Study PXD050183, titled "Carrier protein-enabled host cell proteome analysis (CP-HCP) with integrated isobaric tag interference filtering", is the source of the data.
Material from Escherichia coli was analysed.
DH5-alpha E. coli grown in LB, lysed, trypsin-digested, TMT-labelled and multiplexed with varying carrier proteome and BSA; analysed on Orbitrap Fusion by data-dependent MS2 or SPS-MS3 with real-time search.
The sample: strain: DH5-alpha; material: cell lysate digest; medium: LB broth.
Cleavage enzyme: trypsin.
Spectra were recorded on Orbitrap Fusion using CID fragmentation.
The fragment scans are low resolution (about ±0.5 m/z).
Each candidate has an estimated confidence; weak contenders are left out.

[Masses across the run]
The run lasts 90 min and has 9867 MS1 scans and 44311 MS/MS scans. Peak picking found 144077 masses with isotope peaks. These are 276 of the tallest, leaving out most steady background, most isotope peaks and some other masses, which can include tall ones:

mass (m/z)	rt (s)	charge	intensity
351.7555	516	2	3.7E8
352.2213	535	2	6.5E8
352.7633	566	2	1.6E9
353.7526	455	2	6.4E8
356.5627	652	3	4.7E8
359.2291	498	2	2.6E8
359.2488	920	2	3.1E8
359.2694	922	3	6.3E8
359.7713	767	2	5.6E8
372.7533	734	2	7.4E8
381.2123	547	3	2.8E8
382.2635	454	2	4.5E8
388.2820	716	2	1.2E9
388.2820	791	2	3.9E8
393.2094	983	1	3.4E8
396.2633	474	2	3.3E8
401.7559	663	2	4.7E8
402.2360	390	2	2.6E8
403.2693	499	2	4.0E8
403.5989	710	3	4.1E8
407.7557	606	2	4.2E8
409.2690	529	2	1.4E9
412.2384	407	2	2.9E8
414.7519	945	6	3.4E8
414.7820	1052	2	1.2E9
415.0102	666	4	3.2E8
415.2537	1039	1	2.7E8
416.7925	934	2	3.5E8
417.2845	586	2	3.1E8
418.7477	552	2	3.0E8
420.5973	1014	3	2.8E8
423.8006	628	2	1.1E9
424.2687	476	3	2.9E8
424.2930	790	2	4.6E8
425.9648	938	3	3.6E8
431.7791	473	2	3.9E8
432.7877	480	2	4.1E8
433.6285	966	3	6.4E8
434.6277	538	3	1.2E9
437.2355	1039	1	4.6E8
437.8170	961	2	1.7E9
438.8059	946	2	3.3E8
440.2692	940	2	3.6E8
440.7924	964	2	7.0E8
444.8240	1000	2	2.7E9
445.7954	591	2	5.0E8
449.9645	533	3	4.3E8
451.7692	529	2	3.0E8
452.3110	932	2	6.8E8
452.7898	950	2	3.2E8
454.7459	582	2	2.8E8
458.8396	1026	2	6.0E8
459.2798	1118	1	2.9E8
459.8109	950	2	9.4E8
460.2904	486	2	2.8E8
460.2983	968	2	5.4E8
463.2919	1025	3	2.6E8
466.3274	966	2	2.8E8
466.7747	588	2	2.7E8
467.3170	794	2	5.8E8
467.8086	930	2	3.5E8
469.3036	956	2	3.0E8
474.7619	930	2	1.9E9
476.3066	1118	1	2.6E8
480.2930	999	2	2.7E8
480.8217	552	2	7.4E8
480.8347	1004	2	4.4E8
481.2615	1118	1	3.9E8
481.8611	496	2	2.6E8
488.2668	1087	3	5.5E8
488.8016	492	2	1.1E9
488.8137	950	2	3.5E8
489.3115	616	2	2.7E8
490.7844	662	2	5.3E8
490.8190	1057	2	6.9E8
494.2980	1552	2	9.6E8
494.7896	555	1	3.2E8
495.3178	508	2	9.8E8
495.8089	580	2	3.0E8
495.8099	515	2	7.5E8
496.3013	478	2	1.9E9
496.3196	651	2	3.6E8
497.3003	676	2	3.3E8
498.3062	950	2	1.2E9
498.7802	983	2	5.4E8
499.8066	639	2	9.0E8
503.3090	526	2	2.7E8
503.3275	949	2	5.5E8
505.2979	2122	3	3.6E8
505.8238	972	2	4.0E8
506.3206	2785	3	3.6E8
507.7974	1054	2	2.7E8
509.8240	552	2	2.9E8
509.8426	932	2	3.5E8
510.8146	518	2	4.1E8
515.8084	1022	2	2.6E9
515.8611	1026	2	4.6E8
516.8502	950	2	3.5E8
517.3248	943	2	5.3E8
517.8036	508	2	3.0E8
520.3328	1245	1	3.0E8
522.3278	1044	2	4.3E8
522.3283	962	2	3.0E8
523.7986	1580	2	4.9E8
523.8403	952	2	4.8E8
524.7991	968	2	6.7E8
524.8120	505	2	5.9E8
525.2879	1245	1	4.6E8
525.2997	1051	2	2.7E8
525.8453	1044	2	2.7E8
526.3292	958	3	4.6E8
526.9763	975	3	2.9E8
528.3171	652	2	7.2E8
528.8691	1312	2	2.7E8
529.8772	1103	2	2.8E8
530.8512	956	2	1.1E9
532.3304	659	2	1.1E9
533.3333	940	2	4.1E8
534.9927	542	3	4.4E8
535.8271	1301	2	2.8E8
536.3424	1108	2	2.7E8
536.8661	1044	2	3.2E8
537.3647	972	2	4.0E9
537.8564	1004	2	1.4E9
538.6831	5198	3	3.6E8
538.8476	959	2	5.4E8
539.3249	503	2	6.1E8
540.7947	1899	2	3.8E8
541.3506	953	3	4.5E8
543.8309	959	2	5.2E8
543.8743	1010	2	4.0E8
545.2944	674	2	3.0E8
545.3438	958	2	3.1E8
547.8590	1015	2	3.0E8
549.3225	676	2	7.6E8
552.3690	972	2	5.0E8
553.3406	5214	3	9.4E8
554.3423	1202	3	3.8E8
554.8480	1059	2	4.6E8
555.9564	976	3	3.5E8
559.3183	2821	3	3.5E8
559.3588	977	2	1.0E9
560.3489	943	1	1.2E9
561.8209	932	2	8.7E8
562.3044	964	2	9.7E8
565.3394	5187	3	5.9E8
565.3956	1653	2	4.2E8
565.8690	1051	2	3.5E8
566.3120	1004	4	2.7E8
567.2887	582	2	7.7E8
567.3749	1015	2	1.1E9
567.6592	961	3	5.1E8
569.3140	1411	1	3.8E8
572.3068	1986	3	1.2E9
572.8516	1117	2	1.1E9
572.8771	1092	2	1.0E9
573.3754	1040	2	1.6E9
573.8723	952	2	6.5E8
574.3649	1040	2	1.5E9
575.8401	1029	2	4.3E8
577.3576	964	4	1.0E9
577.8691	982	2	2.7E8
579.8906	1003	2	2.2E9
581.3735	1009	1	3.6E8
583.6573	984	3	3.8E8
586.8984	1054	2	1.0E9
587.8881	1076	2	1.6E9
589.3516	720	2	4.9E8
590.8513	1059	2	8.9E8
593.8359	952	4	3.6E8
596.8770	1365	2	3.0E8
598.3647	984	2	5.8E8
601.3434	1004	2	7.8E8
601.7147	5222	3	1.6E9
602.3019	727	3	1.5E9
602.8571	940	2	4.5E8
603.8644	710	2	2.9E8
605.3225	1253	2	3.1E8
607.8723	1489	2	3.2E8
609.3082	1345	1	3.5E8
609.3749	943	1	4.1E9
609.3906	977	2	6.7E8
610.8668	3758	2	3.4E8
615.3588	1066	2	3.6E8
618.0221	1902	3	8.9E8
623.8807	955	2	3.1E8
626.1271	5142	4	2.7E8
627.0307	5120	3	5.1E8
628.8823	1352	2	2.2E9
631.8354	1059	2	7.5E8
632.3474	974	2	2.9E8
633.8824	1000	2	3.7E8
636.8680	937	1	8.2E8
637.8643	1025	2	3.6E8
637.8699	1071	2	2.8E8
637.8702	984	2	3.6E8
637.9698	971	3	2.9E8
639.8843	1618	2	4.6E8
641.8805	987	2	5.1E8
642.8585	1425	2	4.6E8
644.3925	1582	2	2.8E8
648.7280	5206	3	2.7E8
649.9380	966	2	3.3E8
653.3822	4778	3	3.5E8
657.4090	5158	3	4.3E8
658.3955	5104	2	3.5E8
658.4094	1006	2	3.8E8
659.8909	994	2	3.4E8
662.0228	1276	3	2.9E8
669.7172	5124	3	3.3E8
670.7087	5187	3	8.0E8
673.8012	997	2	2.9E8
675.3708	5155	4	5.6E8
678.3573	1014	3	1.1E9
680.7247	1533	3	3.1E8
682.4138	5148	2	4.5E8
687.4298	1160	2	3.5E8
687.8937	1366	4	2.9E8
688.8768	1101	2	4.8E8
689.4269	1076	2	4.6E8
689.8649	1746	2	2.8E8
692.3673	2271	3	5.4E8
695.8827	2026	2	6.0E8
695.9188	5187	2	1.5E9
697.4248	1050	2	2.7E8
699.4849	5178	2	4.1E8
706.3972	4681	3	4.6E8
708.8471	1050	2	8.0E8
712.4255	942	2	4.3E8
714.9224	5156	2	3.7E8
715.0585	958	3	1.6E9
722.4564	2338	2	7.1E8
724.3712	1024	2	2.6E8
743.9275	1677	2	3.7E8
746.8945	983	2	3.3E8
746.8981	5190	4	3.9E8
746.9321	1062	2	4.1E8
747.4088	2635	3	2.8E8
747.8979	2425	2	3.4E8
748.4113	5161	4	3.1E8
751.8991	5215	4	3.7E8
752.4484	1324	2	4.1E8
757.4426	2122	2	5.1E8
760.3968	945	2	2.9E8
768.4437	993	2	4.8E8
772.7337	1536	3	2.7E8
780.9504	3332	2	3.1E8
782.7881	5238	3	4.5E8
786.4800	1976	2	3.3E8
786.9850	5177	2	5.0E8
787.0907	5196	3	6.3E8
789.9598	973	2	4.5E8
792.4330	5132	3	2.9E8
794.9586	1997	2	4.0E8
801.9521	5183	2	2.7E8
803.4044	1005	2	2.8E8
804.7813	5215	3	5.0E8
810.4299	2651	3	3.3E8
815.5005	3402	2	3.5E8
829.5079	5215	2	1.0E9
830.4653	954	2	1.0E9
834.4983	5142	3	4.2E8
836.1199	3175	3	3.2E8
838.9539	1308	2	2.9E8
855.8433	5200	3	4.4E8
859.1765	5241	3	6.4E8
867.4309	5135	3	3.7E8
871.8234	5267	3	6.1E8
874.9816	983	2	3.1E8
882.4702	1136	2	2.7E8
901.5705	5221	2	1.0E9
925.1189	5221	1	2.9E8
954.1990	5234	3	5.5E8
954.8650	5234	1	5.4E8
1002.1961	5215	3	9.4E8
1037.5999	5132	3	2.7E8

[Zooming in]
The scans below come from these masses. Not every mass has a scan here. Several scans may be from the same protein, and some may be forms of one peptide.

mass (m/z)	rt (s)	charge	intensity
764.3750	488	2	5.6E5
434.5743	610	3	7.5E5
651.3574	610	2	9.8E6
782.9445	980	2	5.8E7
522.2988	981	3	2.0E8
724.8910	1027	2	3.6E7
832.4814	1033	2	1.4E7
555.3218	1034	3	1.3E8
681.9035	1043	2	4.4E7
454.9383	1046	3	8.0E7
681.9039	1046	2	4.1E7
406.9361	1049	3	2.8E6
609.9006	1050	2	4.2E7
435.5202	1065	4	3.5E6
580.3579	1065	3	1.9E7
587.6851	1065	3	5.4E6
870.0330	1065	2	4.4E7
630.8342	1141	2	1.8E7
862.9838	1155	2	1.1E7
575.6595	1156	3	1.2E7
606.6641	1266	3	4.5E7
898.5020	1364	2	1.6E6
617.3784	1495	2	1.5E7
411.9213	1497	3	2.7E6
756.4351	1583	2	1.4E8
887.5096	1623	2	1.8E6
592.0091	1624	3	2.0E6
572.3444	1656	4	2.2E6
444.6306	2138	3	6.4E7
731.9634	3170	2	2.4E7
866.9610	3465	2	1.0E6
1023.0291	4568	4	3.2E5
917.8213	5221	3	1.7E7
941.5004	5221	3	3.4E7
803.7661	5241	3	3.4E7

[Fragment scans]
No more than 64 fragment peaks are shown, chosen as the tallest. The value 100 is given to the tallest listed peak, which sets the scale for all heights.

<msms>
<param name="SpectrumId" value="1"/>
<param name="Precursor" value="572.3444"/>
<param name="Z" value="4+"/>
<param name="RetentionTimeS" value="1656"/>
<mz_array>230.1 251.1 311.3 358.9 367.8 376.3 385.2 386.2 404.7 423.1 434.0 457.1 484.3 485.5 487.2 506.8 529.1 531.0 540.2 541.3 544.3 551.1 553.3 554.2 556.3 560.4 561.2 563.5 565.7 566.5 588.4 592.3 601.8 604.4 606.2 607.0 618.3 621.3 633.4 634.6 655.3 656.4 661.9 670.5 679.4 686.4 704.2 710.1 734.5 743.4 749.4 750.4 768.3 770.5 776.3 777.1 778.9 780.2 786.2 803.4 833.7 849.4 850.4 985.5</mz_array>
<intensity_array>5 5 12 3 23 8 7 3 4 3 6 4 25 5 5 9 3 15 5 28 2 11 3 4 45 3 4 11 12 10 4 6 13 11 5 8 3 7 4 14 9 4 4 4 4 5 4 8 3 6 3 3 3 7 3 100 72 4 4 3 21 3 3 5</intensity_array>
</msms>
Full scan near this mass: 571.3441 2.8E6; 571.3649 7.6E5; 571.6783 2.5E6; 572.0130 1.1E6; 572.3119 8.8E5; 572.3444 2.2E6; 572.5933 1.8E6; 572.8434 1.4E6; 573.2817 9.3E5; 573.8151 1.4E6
What it could be:
1. [TMT6plex]-EASAQGK[TMT6plex]PPLDIHVLPR: 99%
Labelled peaks:
777.1 → b11 2+
484.3 → y4
367.8 → y6 2+
833.7 → b12 2+
601.8 → b13 3+
565.7 → b7 2+
311.3 → y5 2+
604.4 → y5-NH3
385.2 → y3
621.3 → y5
485.5 → y4 isotope
588.4 → b4
786.2 → y12 2+
734.5 → y6
849.4 → y7
386.2 → y3 isotope

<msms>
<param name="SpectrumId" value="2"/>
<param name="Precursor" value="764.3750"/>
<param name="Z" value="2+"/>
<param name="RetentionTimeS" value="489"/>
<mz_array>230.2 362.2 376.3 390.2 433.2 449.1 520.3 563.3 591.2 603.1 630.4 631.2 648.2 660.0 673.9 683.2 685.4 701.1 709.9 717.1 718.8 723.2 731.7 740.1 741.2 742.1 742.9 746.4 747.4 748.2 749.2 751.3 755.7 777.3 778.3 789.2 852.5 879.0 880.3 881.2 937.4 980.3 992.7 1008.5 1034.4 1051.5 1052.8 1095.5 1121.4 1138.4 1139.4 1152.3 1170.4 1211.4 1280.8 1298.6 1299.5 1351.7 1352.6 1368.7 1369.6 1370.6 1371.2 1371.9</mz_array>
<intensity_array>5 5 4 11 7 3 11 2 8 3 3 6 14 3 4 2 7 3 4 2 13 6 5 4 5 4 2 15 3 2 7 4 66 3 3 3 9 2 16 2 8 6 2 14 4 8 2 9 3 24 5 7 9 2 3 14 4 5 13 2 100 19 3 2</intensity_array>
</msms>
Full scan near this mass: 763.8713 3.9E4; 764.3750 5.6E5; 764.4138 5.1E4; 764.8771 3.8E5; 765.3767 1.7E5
What it could be:
1. [TMT6plex]-C[Carbamidomethyl]SNC[Carbamidomethyl]EQSGK[TMT6plex]: 99%
Labelled peaks:
755.7 → precursor-H2O 2+
1138.4 → y8
880.3 → b5
1008.5 → b6
648.2 → y4
520.3 → y3
390.2 → b1
1095.5 → b7
1051.5 → y7
591.2 → b3
937.4 → y6
1152.3 → b8
433.2 → y2
362.2 → a1
1139.4 → y8 isotope
376.3 → y1
751.3 → b4
777.3 → y5
630.4 → y4-H2O
449.1 → a2
563.3 → a3
881.2 → b5 isotope

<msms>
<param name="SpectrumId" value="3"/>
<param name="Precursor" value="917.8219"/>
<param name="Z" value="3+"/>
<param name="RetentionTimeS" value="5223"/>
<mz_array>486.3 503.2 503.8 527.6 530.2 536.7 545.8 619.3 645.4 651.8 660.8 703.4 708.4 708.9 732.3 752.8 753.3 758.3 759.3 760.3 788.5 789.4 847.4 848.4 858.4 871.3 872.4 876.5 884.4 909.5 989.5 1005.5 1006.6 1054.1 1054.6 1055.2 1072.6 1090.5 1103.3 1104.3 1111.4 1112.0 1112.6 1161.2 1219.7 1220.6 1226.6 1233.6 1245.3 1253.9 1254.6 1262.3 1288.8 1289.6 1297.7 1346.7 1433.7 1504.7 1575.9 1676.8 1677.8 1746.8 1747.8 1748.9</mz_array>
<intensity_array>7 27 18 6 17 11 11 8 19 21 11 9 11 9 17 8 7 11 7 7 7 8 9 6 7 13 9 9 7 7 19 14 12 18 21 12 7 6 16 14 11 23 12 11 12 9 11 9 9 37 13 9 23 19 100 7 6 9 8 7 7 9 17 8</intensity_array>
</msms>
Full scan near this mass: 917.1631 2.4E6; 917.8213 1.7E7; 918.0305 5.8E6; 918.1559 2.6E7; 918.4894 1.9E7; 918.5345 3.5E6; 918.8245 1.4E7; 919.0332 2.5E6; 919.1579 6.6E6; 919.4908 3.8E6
What it could be:
1. [TMT6plex]-ANDDLLNSFWLLDSEK[TMT6plex]GEAR: 99%
Labelled peaks:
1253.9 → b18 2+
503.2 → y7 2+
1112.0 → y17 2+
645.4 → b4
1054.1 → y16 2+
530.2 → b3
1005.5 → y7
871.3 → b6
1219.7 → b9
758.3 → b5
1746.8 → b13
703.4 → b10 2+
1220.6 → b9 isotope
872.4 → b6 isotope
1233.6 → y9
789.4 → y5
1346.7 → y10
1072.6 → b8
884.4 → y13 2+

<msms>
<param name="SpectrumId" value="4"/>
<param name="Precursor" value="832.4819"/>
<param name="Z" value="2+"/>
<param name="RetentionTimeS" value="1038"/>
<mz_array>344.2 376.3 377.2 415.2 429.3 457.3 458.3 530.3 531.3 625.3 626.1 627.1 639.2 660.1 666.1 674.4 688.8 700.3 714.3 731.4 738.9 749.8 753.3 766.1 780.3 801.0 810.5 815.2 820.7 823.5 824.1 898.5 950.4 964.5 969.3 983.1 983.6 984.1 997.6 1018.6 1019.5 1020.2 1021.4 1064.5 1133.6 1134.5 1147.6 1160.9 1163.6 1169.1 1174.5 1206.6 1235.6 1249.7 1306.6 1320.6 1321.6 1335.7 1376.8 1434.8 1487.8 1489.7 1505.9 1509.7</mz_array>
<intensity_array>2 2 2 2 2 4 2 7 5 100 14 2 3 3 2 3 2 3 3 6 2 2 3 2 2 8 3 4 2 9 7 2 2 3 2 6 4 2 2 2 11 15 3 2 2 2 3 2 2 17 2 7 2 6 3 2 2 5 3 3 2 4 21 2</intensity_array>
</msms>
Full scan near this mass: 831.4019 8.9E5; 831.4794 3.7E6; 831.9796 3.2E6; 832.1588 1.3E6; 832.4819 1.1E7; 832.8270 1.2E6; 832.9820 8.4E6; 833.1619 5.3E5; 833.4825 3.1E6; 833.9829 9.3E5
What it could be:
1. [TMT6plex]-VEGGQHLNVNVLR: 90%
Labelled peaks:
823.5 → precursor-H2O 2+
1206.6 → y11
1249.7 → a10
1335.7 → y12
1489.7 → b12
810.5 → y7-NH3
700.3 → b5
964.5 → y8
714.3 → y6
1376.8 → b11
950.4 → b7
458.3 → b2
1064.5 → b8
1163.6 → b9

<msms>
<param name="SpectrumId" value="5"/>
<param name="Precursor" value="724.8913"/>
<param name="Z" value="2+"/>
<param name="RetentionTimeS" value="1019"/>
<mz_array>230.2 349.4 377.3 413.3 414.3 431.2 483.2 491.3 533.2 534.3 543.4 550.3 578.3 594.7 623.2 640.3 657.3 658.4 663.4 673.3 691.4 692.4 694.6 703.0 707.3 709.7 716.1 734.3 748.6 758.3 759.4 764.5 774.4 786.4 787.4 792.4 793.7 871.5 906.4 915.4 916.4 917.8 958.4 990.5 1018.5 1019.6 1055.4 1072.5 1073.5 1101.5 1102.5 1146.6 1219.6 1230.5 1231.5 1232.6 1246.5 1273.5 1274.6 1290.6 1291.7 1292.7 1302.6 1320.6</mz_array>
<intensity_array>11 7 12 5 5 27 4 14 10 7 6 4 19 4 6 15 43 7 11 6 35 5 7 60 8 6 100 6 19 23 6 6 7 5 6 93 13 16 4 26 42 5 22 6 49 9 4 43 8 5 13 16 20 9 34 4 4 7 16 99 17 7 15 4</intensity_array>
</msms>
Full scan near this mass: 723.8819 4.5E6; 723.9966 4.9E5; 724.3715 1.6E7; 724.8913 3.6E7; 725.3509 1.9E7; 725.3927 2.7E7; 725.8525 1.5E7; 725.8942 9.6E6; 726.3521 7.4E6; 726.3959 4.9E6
What it could be:
1. [TMT6plex]-FNSLTPEQQR: 99%
Labelled peaks:
716.1 → precursor-H2O 2+
792.4 → b5
1018.5 → b7
1072.5 → y9
657.3 → y5
691.4 → b4
431.2 → y3
758.3 → y6
958.4 → y8
578.3 → b3
871.5 → y7
1146.6 → b8
1274.6 → b9
640.3 → y5-NH3
491.3 → b2
377.3 → b1
663.4 → a4
1019.6 → b7 isotope
1073.5 → y9 isotope
658.4 → y5 isotope
349.4 → a1
774.4 → b5-H2O
764.5 → a5
990.5 → a7
673.3 → b4-H2O
543.4 → y4-NH3
759.4 → y6 isotope
413.3 → y3-H2O
692.4 → b4 isotope
1055.4 → y9-NH3
550.3 → a3

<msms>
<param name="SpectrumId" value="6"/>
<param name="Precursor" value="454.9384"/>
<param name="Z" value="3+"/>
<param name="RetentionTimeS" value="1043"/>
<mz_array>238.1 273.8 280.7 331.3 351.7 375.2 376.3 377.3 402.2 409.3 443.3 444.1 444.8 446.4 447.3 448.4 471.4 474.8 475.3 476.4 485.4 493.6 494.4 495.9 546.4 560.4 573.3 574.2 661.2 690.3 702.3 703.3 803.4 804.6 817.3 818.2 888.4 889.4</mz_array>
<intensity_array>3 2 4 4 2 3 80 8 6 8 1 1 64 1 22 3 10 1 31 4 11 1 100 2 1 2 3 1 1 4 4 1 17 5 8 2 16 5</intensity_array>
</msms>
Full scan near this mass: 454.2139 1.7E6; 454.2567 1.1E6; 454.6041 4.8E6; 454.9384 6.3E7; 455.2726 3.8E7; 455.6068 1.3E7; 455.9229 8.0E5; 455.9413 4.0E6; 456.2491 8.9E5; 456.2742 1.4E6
What it could be:
1. [TMT6plex]-ETLEDAVK[TMT6plex]: 99%
Labelled peaks:
494.4 → b7 2+
376.3 → y1
444.8 → b6 2+
475.3 → y2
888.4 → b6
485.4 → b7-H2O 2+
409.3 → b5 2+
377.3 → y1 isotope
817.3 → b5
889.4 → b6 isotope
476.4 → y2 isotope
702.3 → b4
573.3 → b3
238.1 → y2 2+
818.2 → b5 isotope
574.2 → b3 isotope
546.4 → y3
703.3 → b4 isotope

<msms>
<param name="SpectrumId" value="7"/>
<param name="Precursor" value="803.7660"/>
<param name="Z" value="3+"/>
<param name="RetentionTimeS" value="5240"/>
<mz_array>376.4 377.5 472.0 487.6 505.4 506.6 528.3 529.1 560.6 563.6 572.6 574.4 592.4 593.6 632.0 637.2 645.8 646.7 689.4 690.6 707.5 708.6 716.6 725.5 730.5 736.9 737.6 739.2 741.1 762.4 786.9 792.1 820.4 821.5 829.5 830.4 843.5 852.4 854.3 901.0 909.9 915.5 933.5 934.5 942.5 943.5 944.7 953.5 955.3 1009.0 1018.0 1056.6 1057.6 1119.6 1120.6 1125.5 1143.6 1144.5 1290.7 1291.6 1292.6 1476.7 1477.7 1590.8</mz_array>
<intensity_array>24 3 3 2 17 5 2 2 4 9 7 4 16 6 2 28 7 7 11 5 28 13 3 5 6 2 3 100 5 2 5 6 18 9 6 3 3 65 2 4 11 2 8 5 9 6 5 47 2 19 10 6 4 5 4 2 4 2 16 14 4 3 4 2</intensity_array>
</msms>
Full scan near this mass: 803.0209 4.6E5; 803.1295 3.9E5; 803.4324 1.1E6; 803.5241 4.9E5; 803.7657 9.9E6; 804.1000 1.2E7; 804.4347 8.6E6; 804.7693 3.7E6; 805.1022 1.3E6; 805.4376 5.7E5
What it could be:
1. [TMT6plex]-AANDDLLNSFWLLDSEK[TMT6plex]: 99%
Labelled peaks:
739.2 → b11 2+
852.4 → b13 2+
953.5 → b15 2+
707.5 → y4
637.2 → b10-H2O 2+
376.4 → y1
820.4 → y5
505.4 → y2
592.4 → y3
1290.7 → b10
1291.6 → b10 isotope
708.6 → y4 isotope
909.9 → b14 2+
689.4 → y4-H2O
1018.0 → b16 2+
821.5 → y5 isotope
563.6 → b9-H2O 2+
942.5 → b7
933.5 → y6
645.8 → b10 2+
829.5 → b6
1056.6 → b8
593.6 → y3 isotope
943.5 → b7 isotope
506.6 → y2 isotope
934.5 → y6 isotope
725.5 → y10-H2O 2+
690.6 → y4-H2O isotope
1119.6 → y7
574.4 → y3-H2O
1143.6 → b9
1057.6 → b8 isotope
1120.6 → y7 isotope
1476.7 → b11
377.5 → y1 isotope
830.4 → b6 isotope
915.5 → y6-H2O
1144.5 → b9 isotope

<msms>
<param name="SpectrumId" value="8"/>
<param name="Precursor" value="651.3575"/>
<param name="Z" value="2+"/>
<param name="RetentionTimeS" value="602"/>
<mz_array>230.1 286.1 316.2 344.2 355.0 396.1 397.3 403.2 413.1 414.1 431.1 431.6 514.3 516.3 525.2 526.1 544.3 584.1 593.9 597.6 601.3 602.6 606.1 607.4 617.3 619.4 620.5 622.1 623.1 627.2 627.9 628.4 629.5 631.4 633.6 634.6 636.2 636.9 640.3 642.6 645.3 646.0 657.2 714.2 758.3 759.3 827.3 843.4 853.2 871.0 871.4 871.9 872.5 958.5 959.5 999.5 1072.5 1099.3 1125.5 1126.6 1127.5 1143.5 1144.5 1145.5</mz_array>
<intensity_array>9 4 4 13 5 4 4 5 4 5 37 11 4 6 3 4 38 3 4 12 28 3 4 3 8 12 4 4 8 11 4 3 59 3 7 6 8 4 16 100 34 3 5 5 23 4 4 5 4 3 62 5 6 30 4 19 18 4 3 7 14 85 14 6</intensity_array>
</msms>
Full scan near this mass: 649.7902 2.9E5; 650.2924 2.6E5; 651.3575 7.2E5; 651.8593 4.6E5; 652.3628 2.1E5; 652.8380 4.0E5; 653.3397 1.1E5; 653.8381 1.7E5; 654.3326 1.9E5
Against scan 5, this peptide measures about 147.07 Da lighter. The peaks in common include that scan's y5, y6, y7 and y8. Shifted by that mass: that scan's b2 to 344.2 (b1 here), b4 to 544.3 (b3 here), b5 to 645.3 (b4 here), b8 to 999.5 (b7 here), b9 to 1127.5 (b8 here).
What it could be:
1. [TMT6plex]-NSLTPEQQR: 99%
Labelled peaks:
642.6 → precursor-H2O 2+
871.4 → y7
544.3 → b3
431.1 → y3 or b2
645.3 → b4
958.5 → y8
758.3 → y6
999.5 → b7
640.3 → y5-NH3
1127.5 → b8
344.2 → b1
627.2 → b4-H2O
617.3 → a4
516.3 → a3
843.4 → a6
403.2 → a2
657.2 → y5
316.2 → a1
959.5 → y8 isotope
286.1 → y2-NH3
759.3 → y6 isotope

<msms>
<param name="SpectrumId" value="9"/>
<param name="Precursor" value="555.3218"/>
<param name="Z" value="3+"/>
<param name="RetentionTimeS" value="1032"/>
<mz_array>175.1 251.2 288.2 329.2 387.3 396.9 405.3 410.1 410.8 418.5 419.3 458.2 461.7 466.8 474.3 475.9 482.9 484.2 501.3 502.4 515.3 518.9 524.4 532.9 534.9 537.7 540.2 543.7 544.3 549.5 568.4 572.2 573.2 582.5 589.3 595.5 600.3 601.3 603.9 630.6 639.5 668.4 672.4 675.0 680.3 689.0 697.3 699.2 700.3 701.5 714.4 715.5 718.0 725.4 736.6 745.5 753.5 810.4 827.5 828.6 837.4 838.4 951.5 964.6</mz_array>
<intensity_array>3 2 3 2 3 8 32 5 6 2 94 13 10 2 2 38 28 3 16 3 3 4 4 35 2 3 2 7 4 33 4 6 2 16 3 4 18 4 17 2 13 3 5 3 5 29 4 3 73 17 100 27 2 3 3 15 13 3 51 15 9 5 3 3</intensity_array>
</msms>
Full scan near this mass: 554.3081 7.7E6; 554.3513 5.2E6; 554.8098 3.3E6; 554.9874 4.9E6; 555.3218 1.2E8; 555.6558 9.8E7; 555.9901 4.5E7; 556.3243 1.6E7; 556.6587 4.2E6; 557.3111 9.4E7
Same neutral mass as scan 4, in a different charge state and at about the same time. Shared peaks include scan 4's b2, b5, y6 and y8.
What it could be:
1. [TMT6plex]-VEGGQHLNVNVLR: 99%
Labelled peaks:
714.4 → y6
419.3 → b6 2+
700.3 → b5
827.5 → y7
475.9 → b7 2+
532.9 → b8 2+
549.5 → precursor-H2O 3+
689.0 → b11 2+
482.9 → y8 2+
715.5 → y6 isotope
600.3 → y5
701.5 → b5 isotope
603.9 → y11 2+
501.3 → y4
582.5 → b9 2+
828.6 → y7 isotope
745.5 → b12 2+
639.5 → b10 2+
458.2 → b2
837.4 → b6
572.2 → b4
672.4 → a5
838.4 → b6 isotope
601.3 → y5 isotope
697.3 → y6-NH3
544.3 → a4
502.4 → y4 isotope
964.6 → y8
175.1 → y1
387.3 → y3
668.4 → y12 2+
288.2 → y2
484.2 → y4-NH3
515.3 → b3
810.4 → y7-NH3
251.2 → y4 2+
329.2 → b1
573.2 → b4 isotope

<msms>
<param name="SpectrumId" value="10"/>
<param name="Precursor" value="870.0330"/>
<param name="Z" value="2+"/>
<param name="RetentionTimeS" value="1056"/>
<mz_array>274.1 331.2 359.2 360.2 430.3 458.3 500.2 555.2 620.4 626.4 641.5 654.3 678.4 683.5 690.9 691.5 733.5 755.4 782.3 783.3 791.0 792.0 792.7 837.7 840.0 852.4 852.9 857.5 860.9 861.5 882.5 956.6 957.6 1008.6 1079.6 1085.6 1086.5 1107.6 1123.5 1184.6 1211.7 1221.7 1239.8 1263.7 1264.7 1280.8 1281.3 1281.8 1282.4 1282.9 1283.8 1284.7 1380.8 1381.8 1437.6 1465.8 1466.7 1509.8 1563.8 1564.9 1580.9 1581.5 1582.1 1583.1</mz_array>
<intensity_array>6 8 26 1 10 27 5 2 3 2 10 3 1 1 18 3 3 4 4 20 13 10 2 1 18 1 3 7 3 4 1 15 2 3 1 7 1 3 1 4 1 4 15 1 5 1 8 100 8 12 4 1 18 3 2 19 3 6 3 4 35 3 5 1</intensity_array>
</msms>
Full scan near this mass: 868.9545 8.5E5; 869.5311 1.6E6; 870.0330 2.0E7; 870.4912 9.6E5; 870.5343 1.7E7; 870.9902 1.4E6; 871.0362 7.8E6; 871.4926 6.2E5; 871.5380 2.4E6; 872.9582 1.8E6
What it could be:
1. [TMT6plex]-EVPVEVK[TMT6plex]PEVR: 99%
Labelled peaks:
1281.8 → y9
458.3 → b2
359.2 → b1
783.3 → b5
1465.8 → b9
690.9 → y10 2+
1380.8 → y10
1239.8 → b7
956.6 → y6
641.5 → y9 2+
430.3 → a2
331.2 → a1
857.5 → y5
1085.6 → y7
274.1 → y2
500.2 → y4
1264.7 → y9-NH3
755.4 → a5
1564.9 → b10
1184.6 → y8
1221.7 → b7-H2O
654.3 → b4
1466.7 → b9 isotope
860.9 → precursor-H2O 2+
733.5 → b9 2+
1381.8 → y10 isotope
620.4 → b7 2+
957.6 → y6 isotope
882.5 → b6
360.2 → b1 isotope
1086.5 → y7 isotope
1263.7 → y9-H2O

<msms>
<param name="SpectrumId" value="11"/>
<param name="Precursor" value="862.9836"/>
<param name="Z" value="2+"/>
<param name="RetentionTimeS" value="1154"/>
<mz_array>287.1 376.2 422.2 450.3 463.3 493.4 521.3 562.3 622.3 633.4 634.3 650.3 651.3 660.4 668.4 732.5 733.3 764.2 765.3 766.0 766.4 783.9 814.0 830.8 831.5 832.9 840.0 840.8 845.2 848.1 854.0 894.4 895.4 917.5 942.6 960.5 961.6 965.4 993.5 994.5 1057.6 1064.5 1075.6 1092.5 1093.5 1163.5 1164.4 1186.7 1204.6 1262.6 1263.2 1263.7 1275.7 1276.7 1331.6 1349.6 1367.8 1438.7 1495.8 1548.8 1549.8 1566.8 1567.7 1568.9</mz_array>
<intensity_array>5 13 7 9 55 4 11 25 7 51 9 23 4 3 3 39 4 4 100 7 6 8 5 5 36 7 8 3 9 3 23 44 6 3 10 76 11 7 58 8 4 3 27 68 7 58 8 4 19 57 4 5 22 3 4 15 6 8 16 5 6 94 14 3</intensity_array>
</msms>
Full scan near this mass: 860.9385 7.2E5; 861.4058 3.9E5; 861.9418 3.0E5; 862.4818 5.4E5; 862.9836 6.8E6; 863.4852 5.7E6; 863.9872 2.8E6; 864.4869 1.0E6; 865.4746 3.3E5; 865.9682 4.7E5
What it could be:
1. [TMT6plex]-GYAEDEVVAVSK[TMT6plex]: 99%
Labelled peaks:
765.3 → b5
960.5 → y7
1092.5 → b8
1163.5 → b9
993.5 → b7
1262.6 → b10
463.3 → y2
633.4 → y4
894.4 → b6
732.5 → y5
831.5 → y6
1075.6 → y8
562.3 → y3
650.3 → b4
854.0 → precursor-H2O 2+
1275.7 → y10
1204.6 → y9
1349.6 → b11
376.2 → y1
961.6 → y7 isotope
521.3 → b3
942.6 → y7-H2O
450.3 → b2
634.3 → y4 isotope
1164.4 → b9 isotope
1438.7 → y11
994.5 → b7 isotope
1093.5 → b8 isotope
622.3 → a4
965.4 → a7
422.2 → a2
895.4 → b6 isotope
287.1 → b1
1331.6 → b11-H2O
1057.6 → y8-H2O
1186.7 → y9-H2O
651.3 → b4 isotope
733.3 → y5 isotope
1064.5 → a8
1276.7 → y10 isotope

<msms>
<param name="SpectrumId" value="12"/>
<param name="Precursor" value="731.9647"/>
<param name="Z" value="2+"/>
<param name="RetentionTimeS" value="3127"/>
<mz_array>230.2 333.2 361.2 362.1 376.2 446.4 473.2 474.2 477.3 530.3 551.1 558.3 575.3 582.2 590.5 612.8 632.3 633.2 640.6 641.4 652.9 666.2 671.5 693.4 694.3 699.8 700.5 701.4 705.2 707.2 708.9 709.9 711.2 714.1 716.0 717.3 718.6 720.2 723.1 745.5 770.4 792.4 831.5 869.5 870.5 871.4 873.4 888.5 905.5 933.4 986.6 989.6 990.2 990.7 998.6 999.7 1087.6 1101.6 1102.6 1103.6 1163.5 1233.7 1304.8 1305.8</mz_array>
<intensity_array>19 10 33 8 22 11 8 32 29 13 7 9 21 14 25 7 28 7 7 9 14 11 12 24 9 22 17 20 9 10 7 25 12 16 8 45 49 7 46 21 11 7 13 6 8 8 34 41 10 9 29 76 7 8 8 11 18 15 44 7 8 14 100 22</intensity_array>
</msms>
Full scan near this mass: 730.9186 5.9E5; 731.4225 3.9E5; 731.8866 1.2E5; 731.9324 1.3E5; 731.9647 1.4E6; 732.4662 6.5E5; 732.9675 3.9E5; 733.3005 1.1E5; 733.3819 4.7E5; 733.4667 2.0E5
What it could be:
1. [TMT6plex]-MITGIQITK[TMT6plex]: 99%
Labelled peaks:
989.6 → y7
718.6 → y4
723.1 → precursor-H2O 2+
1102.6 → y8
888.5 → y6
873.4 → b6
361.2 → b1
474.2 → b2
986.6 → b7
477.3 → y2
632.3 → b4
590.5 → y3
376.2 → y1
575.3 → b3
745.5 → b5
701.4 → y4-NH3
1087.6 → b8
831.5 → y5
446.4 → a2
333.2 → a1
558.3 → b3-NH3
362.1 → b1 isotope
633.2 → b4 isotope
1103.6 → y8 isotope

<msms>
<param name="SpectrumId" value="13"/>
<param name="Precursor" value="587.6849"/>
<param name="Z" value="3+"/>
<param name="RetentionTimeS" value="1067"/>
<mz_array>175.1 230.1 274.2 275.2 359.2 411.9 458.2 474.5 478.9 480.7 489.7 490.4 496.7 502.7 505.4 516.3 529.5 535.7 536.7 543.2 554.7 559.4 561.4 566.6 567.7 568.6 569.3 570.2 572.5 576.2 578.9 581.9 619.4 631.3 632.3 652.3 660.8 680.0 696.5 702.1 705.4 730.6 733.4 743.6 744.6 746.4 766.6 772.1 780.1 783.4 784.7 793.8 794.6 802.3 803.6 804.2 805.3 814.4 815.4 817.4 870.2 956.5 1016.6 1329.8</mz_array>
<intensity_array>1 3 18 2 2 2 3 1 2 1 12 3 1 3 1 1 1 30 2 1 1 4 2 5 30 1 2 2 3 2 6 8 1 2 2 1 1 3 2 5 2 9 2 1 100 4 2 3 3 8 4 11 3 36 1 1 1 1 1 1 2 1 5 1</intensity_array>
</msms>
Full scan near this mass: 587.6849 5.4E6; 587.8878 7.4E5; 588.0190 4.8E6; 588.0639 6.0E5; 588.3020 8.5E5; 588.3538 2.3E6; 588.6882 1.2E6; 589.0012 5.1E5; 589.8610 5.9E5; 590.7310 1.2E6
Compared with scan 10, the neutral mass is about 21.98 Da heavier. Recurring here: scan 10's b1, b2 and y2. Shifted by that mass, divided by the ion's charge: scan 10's b7 2+ to 631.3, b9 2+ to 744.6, y10 2+ to 702.1.
What it could be:
1. [TMT6plex]-EVPVEVK[TMT6plex]PEVR with a sodium ion in place of a proton (+21.982 Da); the site is not settled: 90%
Labelled peaks:
744.6 → b9 2+
274.2 → y2
793.8 → b10 2+
581.9 → precursor-H2O 3+
702.1 → y10 2+
680.0 → b8 2+
458.2 → b2
359.2 → b1
631.3 → b7 2+

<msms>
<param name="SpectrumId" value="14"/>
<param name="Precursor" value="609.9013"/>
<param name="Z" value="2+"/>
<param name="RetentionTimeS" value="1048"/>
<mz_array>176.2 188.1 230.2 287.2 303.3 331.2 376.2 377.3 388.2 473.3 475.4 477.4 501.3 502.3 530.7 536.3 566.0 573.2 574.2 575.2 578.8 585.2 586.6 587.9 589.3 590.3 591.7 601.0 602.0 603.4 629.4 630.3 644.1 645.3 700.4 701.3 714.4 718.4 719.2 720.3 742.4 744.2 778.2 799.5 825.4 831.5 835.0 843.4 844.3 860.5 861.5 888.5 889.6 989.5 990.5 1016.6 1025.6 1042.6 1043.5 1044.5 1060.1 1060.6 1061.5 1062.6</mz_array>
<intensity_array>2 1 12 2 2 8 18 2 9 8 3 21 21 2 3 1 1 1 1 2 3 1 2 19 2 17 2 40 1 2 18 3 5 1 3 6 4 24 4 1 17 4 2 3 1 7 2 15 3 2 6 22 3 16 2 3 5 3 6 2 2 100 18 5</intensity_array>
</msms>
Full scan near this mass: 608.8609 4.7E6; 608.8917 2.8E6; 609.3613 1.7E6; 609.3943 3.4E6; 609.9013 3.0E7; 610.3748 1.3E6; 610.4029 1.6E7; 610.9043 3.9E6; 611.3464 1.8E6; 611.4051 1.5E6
Relative to scan 12, this peptide measures about 244.13 Da lighter. The peaks in common include that scan's y1, y2, y3, y4, y5 and y6. Moved by the same mass: scan 12's b3 to 331.2 (b1 here), b4 to 388.2 (b2 here), b5 to 501.3 (b3 here), b6 to 629.4 (b4 here), b7 to 742.4 (b5 here).
What it could be:
1. [TMT6plex]-TGIQITK[TMT6plex]: 99%
Labelled peaks:
601.0 → precursor-H2O 2+
718.4 → y4
888.5 → y6
477.4 → y2
501.3 → b3
629.4 → b4
376.2 → y1
742.4 → b5
590.3 → y3
843.4 → b6
388.2 → b2
331.2 → b1
473.3 → a3
831.5 → y5
701.3 → y4-NH3
719.2 → y4 isotope
714.4 → a5
844.3 → b6 isotope
700.4 → y4-H2O
630.3 → b4 isotope
889.6 → y6 isotope
303.3 → a1
377.3 → y1 isotope
502.3 → b3 isotope

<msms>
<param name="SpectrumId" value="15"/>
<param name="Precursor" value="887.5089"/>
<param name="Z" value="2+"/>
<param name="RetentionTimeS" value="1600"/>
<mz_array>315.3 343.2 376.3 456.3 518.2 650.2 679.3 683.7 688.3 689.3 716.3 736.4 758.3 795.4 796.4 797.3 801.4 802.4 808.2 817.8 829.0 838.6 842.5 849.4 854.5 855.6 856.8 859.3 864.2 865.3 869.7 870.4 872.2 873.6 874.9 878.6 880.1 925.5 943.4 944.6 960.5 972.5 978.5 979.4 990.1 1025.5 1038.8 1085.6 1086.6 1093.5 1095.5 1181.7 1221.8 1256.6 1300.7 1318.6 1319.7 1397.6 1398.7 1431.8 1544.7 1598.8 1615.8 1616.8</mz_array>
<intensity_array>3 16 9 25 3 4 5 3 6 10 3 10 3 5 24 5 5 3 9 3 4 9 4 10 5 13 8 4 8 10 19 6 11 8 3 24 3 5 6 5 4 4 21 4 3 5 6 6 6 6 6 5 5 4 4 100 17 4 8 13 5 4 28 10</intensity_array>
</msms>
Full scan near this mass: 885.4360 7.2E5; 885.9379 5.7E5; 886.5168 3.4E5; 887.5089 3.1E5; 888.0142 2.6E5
What it could be:
1. [TMT6plex]-IIPQDELGSSEK[TMT6plex]: 99%
Labelled peaks:
1318.6 → y10
456.3 → b2
796.4 → b5
878.6 → precursor-H2O 2+
978.5 → y7
1319.7 → y10 isotope
343.2 → b1
1431.8 → y11
849.4 → y6
736.4 → y5
376.3 → y1
1398.7 → b11
1093.5 → y8
1095.5 → b8
925.5 → b6
797.3 → b5 isotope
679.3 → y4
1221.8 → y9
1300.7 → y10-H2O
960.5 → y7-H2O
979.4 → y7 isotope
315.3 → a1
716.3 → y11 2+

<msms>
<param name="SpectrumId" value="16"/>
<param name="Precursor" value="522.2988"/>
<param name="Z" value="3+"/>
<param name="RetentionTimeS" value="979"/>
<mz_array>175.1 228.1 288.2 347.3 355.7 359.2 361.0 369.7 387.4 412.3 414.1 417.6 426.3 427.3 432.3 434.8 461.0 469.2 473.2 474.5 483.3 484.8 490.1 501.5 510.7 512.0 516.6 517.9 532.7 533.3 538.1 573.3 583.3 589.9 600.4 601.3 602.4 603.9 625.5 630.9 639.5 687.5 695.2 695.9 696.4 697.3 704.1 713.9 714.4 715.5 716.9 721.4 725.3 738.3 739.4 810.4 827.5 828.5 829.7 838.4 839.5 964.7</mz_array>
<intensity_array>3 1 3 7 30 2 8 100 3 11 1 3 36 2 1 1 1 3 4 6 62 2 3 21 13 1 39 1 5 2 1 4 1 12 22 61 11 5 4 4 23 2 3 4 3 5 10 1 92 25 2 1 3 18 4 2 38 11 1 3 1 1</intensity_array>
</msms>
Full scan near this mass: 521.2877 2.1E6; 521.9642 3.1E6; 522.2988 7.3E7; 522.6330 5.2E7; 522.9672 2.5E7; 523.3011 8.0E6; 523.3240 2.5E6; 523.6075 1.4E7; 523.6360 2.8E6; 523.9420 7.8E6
Relative to scan 9, this peptide measures about 99.07 Da lighter. Shared peaks include scan 9's y1, y2, y5, y6, y7 and y11 2+. Moved by the same mass, divided by the ion's charge: that scan's b2 to 359.2 (b1 here), b4 to 473.2 (b3 here), b5 to 601.3 (b4 here), b6 to 738.3 (b5 here), b6 2+ to 369.7 (b5 2+ here).
What it could be:
1. [TMT6plex]-EGGQHLNVNVLR: 99%
Labelled peaks:
369.7 → b5 2+
714.4 → y6
601.3 → b4
516.6 → precursor-H2O 3+
827.5 → y7
426.3 → b6 2+
715.5 → y6 isotope
639.5 → b10 2+
600.4 → y5
738.3 → b5
589.9 → b9 2+
828.5 → y7 isotope
602.4 → b4 isotope
603.9 → y11 2+
532.7 → b8 2+
473.2 → b3
695.9 → b11 2+
739.4 → b5 isotope
573.3 → a4
288.2 → y2
175.1 → y1
359.2 → b1
810.4 → y7-NH3

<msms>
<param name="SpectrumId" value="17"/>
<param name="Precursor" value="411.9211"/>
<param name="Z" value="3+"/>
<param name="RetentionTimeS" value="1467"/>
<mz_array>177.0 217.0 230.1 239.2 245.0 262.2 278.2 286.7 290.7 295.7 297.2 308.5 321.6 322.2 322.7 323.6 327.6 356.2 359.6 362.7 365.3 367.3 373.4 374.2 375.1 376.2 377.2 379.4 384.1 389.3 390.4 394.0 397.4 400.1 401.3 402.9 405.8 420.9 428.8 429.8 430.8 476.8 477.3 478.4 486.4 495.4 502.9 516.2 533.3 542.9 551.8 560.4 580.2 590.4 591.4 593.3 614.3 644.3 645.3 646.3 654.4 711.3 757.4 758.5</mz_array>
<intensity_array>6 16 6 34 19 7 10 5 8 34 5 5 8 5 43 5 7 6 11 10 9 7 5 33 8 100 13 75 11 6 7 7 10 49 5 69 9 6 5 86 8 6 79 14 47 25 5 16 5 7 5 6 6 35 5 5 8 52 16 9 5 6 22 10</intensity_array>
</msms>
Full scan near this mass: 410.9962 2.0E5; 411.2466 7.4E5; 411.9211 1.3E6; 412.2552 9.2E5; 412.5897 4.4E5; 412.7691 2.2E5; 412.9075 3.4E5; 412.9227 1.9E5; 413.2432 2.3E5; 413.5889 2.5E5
Relative to scan 12, this peptide measures about 229.17 Da lighter. Recurring here: scan 12's y1, y2 and y3. Moved by the same mass: scan 12's b2 to 245.0, b5 to 516.2, b6 to 644.3, b7 to 757.4.
What it could be:
1. MITGIQITK[TMT6plex]: 99%
Labelled peaks:
376.2 → y1
429.8 → b8 2+
477.3 → y2
379.4 → b7 2+
644.3 → b6
322.7 → b6 2+
590.4 → y3
239.2 → y2 2+
295.7 → y3 2+
495.4 → y7 2+
757.4 → b7
245.0 → b2
645.3 → b6 isotope
516.2 → b5
217.0 → a2
478.4 → y2 isotope
377.2 → y1 isotope
359.6 → y4 2+
758.5 → b7 isotope
551.8 → y8 2+
591.4 → y3 isotope

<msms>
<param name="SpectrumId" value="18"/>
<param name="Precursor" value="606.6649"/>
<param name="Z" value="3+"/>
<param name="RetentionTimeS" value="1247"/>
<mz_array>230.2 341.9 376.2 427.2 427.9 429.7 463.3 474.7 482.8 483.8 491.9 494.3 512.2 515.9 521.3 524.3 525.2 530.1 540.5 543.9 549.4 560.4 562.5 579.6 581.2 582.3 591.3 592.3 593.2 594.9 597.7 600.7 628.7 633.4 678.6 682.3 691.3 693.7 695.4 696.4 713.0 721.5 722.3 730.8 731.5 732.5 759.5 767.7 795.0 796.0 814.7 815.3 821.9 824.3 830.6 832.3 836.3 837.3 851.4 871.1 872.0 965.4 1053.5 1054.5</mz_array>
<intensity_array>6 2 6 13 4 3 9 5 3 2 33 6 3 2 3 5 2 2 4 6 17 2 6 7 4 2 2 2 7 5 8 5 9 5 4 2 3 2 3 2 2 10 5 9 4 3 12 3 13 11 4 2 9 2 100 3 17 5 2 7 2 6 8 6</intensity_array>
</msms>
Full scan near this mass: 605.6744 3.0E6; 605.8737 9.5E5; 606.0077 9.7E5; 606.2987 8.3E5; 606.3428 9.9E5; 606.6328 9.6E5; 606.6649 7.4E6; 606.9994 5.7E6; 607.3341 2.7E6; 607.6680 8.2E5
Compared with scan 11, the neutral mass is about 93.02 Da heavier. The peaks in common include that scan's y1, y2 and y4.
What it could be:
1. [TMT6plex]-AGYAEDEVVAVSK[TMT6plex], carrying a sodium ion in place of a proton (+21.982 Da) at an undetermined site: 90%
Labelled peaks:
491.9 → y7 2+
549.4 → y8 2+
836.3 → b6
759.5 → y12 2+
721.5 → b5
730.8 → y11 2+
628.7 → b10 2+
463.3 → y2
376.2 → y1
494.3 → b7 2+
722.3 → b5 isotope
633.4 → y4
837.3 → b6 isotope
521.3 → b3
592.3 → b4

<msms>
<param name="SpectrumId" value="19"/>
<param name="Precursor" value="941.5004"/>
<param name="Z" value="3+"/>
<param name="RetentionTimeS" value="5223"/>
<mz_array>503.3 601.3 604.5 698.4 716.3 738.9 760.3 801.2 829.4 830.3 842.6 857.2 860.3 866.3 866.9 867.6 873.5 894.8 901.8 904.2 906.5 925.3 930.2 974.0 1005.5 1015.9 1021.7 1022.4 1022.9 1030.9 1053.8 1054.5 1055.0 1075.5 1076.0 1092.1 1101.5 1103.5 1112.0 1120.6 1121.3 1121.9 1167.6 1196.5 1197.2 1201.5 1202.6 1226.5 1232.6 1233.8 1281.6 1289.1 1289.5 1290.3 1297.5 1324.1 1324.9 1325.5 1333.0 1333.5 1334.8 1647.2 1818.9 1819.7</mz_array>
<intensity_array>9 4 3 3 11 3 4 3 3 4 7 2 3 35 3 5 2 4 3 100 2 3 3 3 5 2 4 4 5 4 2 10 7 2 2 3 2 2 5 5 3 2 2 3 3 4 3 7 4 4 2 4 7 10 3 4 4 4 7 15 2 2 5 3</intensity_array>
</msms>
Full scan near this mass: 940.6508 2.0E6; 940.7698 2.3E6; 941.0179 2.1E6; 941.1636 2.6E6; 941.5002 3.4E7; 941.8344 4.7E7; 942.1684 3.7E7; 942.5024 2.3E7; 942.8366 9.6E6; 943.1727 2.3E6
Relative to scan 3, the neutral mass is about 71.04 Da heavier. The two peak together, so the shorter may have broken off the longer in the ion source. Shared peaks include that scan's y7, y7 2+ and y16 2+. Shifted by that mass, divided by the ion's charge: that scan's b3 to 601.3 (b4 here), b4 to 716.3 (b5 here), b5 to 829.4 (b6 here), b10 2+ to 738.9 (b11 2+ here), b18 2+ to 1289.1 (b19 2+ here).
What it could be:
1. [TMT6plex]-AANDDLLNSFWLLDSEK[TMT6plex]GEAR: 99%
Labelled peaks:
716.3 → b5
1054.5 → y16 2+
503.3 → y7 2+
1120.6 → y8
1005.5 → y7
1324.9 → b20 2+
601.3 → b4
1289.1 → b19 2+
829.4 → b6
738.9 → b11 2+
698.4 → b5-H2O
1103.5 → y8-NH3

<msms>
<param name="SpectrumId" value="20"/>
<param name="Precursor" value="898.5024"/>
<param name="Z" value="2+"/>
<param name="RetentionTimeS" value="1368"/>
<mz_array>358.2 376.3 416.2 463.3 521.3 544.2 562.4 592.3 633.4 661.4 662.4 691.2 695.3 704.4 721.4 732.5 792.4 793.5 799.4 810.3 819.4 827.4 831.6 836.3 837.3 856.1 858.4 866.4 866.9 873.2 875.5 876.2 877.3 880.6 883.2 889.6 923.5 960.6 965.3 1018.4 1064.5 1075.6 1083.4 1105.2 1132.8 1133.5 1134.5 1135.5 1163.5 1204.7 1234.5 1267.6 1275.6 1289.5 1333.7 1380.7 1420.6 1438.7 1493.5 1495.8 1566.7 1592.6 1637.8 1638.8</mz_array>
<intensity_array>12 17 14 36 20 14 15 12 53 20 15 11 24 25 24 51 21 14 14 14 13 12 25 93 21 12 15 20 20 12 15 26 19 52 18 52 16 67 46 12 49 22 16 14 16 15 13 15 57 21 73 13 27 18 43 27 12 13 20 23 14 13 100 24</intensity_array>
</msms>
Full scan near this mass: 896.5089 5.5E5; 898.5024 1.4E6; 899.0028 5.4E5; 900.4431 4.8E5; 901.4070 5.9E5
Compared with scan 18, this peptide measures about 21.98 Da lighter. Recurring here: that scan's b3, b4, b5, b6, y1, y2 and y4.
What it could be:
1. [TMT6plex]-AGYAEDEVVAVSK[TMT6plex]: 99%
Labelled peaks:
836.3 → b6
1234.5 → b10
960.6 → y7
1163.5 → b9
633.4 → y4
889.6 → precursor-H2O 2+
732.5 → y5
1064.5 → b8
965.3 → b7
1333.7 → b11
463.3 → y2
1275.6 → y10
831.6 → y6
721.4 → b5
1495.8 → y12
1075.6 → y8
837.3 → b6 isotope
1204.7 → y9
521.3 → b3
376.3 → y1
562.4 → y3
1135.5 → a9
416.2 → y6 2+
1438.7 → y11
1420.6 → b12
592.3 → b4
358.2 → b2

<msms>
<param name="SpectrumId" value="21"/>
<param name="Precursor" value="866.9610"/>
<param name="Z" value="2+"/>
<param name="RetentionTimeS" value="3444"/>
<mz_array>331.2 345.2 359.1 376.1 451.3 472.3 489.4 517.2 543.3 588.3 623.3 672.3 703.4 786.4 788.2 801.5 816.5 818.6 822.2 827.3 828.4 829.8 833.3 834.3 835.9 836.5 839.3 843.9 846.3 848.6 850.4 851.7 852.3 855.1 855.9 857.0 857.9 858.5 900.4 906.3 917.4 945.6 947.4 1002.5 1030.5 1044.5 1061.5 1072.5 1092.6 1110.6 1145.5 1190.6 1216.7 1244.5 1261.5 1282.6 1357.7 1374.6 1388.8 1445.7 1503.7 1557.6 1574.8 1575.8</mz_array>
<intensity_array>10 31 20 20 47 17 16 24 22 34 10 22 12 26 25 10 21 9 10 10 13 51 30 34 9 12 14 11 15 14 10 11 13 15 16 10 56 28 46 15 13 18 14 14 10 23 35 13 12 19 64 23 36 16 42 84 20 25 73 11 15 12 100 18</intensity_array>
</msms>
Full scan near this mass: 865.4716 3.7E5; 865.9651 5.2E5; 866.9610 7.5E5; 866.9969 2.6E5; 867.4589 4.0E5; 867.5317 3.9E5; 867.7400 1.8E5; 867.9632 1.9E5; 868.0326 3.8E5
What it could be:
1. [TMT6plex]-ELAENNPLGDYLR: 99%
Labelled peaks:
1282.6 → b10
857.9 → precursor-H2O 2+
451.3 → y3
900.4 → b6
1261.5 → y11
1061.5 → y9
833.3 → y7
786.4 → b5
1374.6 → y12
1190.6 → y10
1044.5 → y9-NH3
543.3 → b3
672.3 → b4
359.1 → b1
1110.6 → b8
472.3 → b2
1244.5 → y11-NH3
947.4 → y8
1092.6 → b8-H2O
1445.7 → b11
331.2 → a1
623.3 → y5

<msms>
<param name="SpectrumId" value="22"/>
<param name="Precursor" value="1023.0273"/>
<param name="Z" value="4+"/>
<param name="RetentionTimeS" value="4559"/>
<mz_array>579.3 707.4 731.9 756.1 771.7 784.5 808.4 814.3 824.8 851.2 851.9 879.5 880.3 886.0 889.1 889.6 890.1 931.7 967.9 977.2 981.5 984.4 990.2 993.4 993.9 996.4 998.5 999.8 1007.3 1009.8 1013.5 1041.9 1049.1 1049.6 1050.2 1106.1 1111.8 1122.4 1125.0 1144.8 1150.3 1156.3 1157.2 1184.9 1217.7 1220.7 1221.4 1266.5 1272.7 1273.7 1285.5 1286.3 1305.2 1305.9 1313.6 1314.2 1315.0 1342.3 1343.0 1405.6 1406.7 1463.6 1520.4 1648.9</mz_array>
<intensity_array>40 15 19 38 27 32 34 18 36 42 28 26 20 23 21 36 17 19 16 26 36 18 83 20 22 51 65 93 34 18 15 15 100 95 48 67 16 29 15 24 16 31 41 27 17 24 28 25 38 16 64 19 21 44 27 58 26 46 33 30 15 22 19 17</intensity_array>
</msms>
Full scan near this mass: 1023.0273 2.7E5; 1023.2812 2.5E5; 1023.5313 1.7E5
What it could be:
1. [TMT6plex]-GWQVVK[TMT6plex]PGTVATDTVVNTGAEGGPDAENGDTGQFVR via the M+1 peak: 85%
Labelled peaks:
1049.1 → b16 2+
999.8 → b15 2+
1106.1 → b17 2+
1285.5 → b21 2+
996.4 → y20 2+
1342.3 → b23 2+
579.3 → b6 2+
756.1 → b10 2+
1405.6 → y13
1122.4 → y10
1313.6 → b22 2+
879.5 → y8
1220.7 → b20 2+
889.1 → y18 2+
993.4 → y9
731.9 → y14 2+
1648.9 → y16
707.4 → y6
1406.7 → y13 isotope

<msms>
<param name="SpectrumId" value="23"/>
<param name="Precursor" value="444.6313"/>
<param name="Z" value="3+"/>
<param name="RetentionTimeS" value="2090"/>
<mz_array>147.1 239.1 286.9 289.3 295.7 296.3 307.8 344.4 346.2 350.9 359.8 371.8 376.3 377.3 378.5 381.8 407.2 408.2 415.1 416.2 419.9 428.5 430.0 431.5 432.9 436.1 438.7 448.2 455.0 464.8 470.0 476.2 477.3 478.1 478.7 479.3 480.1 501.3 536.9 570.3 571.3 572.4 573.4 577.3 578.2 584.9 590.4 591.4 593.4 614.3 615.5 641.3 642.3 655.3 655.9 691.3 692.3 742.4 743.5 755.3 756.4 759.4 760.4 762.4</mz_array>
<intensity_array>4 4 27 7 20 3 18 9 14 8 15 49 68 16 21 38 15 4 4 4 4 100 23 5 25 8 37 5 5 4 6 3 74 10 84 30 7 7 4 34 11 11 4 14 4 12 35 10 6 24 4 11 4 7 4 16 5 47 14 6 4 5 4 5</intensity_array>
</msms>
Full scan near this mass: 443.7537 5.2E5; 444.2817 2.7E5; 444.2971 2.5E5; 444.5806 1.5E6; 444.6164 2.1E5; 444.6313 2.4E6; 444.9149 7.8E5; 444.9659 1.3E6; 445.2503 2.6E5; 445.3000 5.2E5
Compared with scan 17, this peptide measures about 98.13 Da heavier. The peaks in common include that scan's y1, y2, y3, y3 2+ and y4 2+. Shifted by that mass, divided by the ion's charge: that scan's b5 to 614.3 (b4 here), b6 to 742.4 (b5 here), b6 2+ to 371.8 (b5 2+ here), b7 2+ to 428.5 (b6 2+ here), b8 2+ to 478.7 (b7 2+ here).
What it could be:
1. [TMT6plex]-ITGIQITK[TMT6plex]: 98%
Labelled peaks:
428.5 → b6 2+
478.7 → b7 2+
477.3 → y2
376.3 → y1
371.8 → b5 2+
742.4 → b5
438.7 → precursor-H2O 3+
590.4 → y3
614.3 → b4
295.7 → y3 2+
307.8 → b4 2+
377.3 → y1 isotope
359.8 → y4 2+
743.5 → b5 isotope
478.1 → y2 isotope
591.4 → y3 isotope
350.9 → y4-H2O 2+
501.3 → b3
615.5 → b4 isotope

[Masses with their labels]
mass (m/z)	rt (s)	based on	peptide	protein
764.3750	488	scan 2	[TMT6plex]-C[Carbamidomethyl]SNC[Carbamidomethyl]EQSGK[TMT6plex]	fdhE
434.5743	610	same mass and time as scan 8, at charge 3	[TMT6plex]-NSLTPEQQR	grcA
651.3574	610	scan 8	[TMT6plex]-NSLTPEQQR	grcA
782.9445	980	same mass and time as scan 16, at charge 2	[TMT6plex]-EGGQHLNVNVLR	grcA
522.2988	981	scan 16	[TMT6plex]-EGGQHLNVNVLR	grcA
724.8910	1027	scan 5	[TMT6plex]-FNSLTPEQQR	grcA
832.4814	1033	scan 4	[TMT6plex]-VEGGQHLNVNVLR	grcA
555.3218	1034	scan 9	[TMT6plex]-VEGGQHLNVNVLR	grcA
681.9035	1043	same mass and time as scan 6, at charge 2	[TMT6plex]-ETLEDAVK[TMT6plex]	grcA
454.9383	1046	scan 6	[TMT6plex]-ETLEDAVK[TMT6plex]	grcA
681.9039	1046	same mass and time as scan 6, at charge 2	[TMT6plex]-ETLEDAVK[TMT6plex]	grcA
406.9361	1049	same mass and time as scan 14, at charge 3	[TMT6plex]-TGIQITK[TMT6plex]	grcA
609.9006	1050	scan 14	[TMT6plex]-TGIQITK[TMT6plex]	grcA
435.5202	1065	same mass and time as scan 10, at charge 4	[TMT6plex]-EVPVEVK[TMT6plex]PEVR	grcA
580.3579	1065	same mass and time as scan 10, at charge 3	[TMT6plex]-EVPVEVK[TMT6plex]PEVR	grcA
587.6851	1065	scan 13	[TMT6plex]-EVPVEVK[TMT6plex]PEVR and a sodium ion in place of a proton (+21.982 Da), position not fixed by the fragments	grcA
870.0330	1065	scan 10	[TMT6plex]-EVPVEVK[TMT6plex]PEVR	grcA
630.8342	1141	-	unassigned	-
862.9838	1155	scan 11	[TMT6plex]-GYAEDEVVAVSK[TMT6plex]	grcA
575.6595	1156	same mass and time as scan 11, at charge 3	[TMT6plex]-GYAEDEVVAVSK[TMT6plex]	grcA
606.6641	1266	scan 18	[TMT6plex]-AGYAEDEVVAVSK[TMT6plex] + a sodium ion in place of a proton (+21.982 Da) (site open)	grcA
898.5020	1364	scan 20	[TMT6plex]-AGYAEDEVVAVSK[TMT6plex]	grcA
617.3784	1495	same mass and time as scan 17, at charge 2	MITGIQITK[TMT6plex]	grcA
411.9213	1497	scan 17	MITGIQITK[TMT6plex]	grcA
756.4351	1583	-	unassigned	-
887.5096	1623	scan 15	[TMT6plex]-IIPQDELGSSEK[TMT6plex]	fdhE
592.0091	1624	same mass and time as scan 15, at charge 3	[TMT6plex]-IIPQDELGSSEK[TMT6plex]	fdhE
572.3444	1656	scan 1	[TMT6plex]-EASAQGK[TMT6plex]PPLDIHVLPR	fdhE
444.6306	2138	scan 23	[TMT6plex]-ITGIQITK[TMT6plex]	grcA
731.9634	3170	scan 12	[TMT6plex]-MITGIQITK[TMT6plex]	grcA
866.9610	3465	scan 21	[TMT6plex]-ELAENNPLGDYLR	fdhE
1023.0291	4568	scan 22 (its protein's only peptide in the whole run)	[TMT6plex]-GWQVVK[TMT6plex]PGTVATDTVVNTGAEGGPDAENGDTGQFVR via the M+1 peak	flu (rests on one peptide)
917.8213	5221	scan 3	[TMT6plex]-ANDDLLNSFWLLDSEK[TMT6plex]GEAR	grcA
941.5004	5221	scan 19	[TMT6plex]-AANDDLLNSFWLLDSEK[TMT6plex]GEAR	grcA
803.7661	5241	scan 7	[TMT6plex]-AANDDLLNSFWLLDSEK[TMT6plex]	grcA

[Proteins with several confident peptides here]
- Scans 1, 2, 15 and 21: 4 peptides of Protein FdhE (fdhE, Q8X8B9). These scans cover residues 5-16, 43-55, 83-99 and 229-237 of its 309 residues.
- Scans 3, 4, 5, 6, 7, 8, 9, 10, 11, 12, 13, 14, 16, 17, 18, 19, 20 and 23: 14 peptides of Autonomous glycyl radical cofactor (grcA, P68067). These scans cover residues 1-30, 36-48, 56-79, 81-88 and 107-116 of its 127 residues.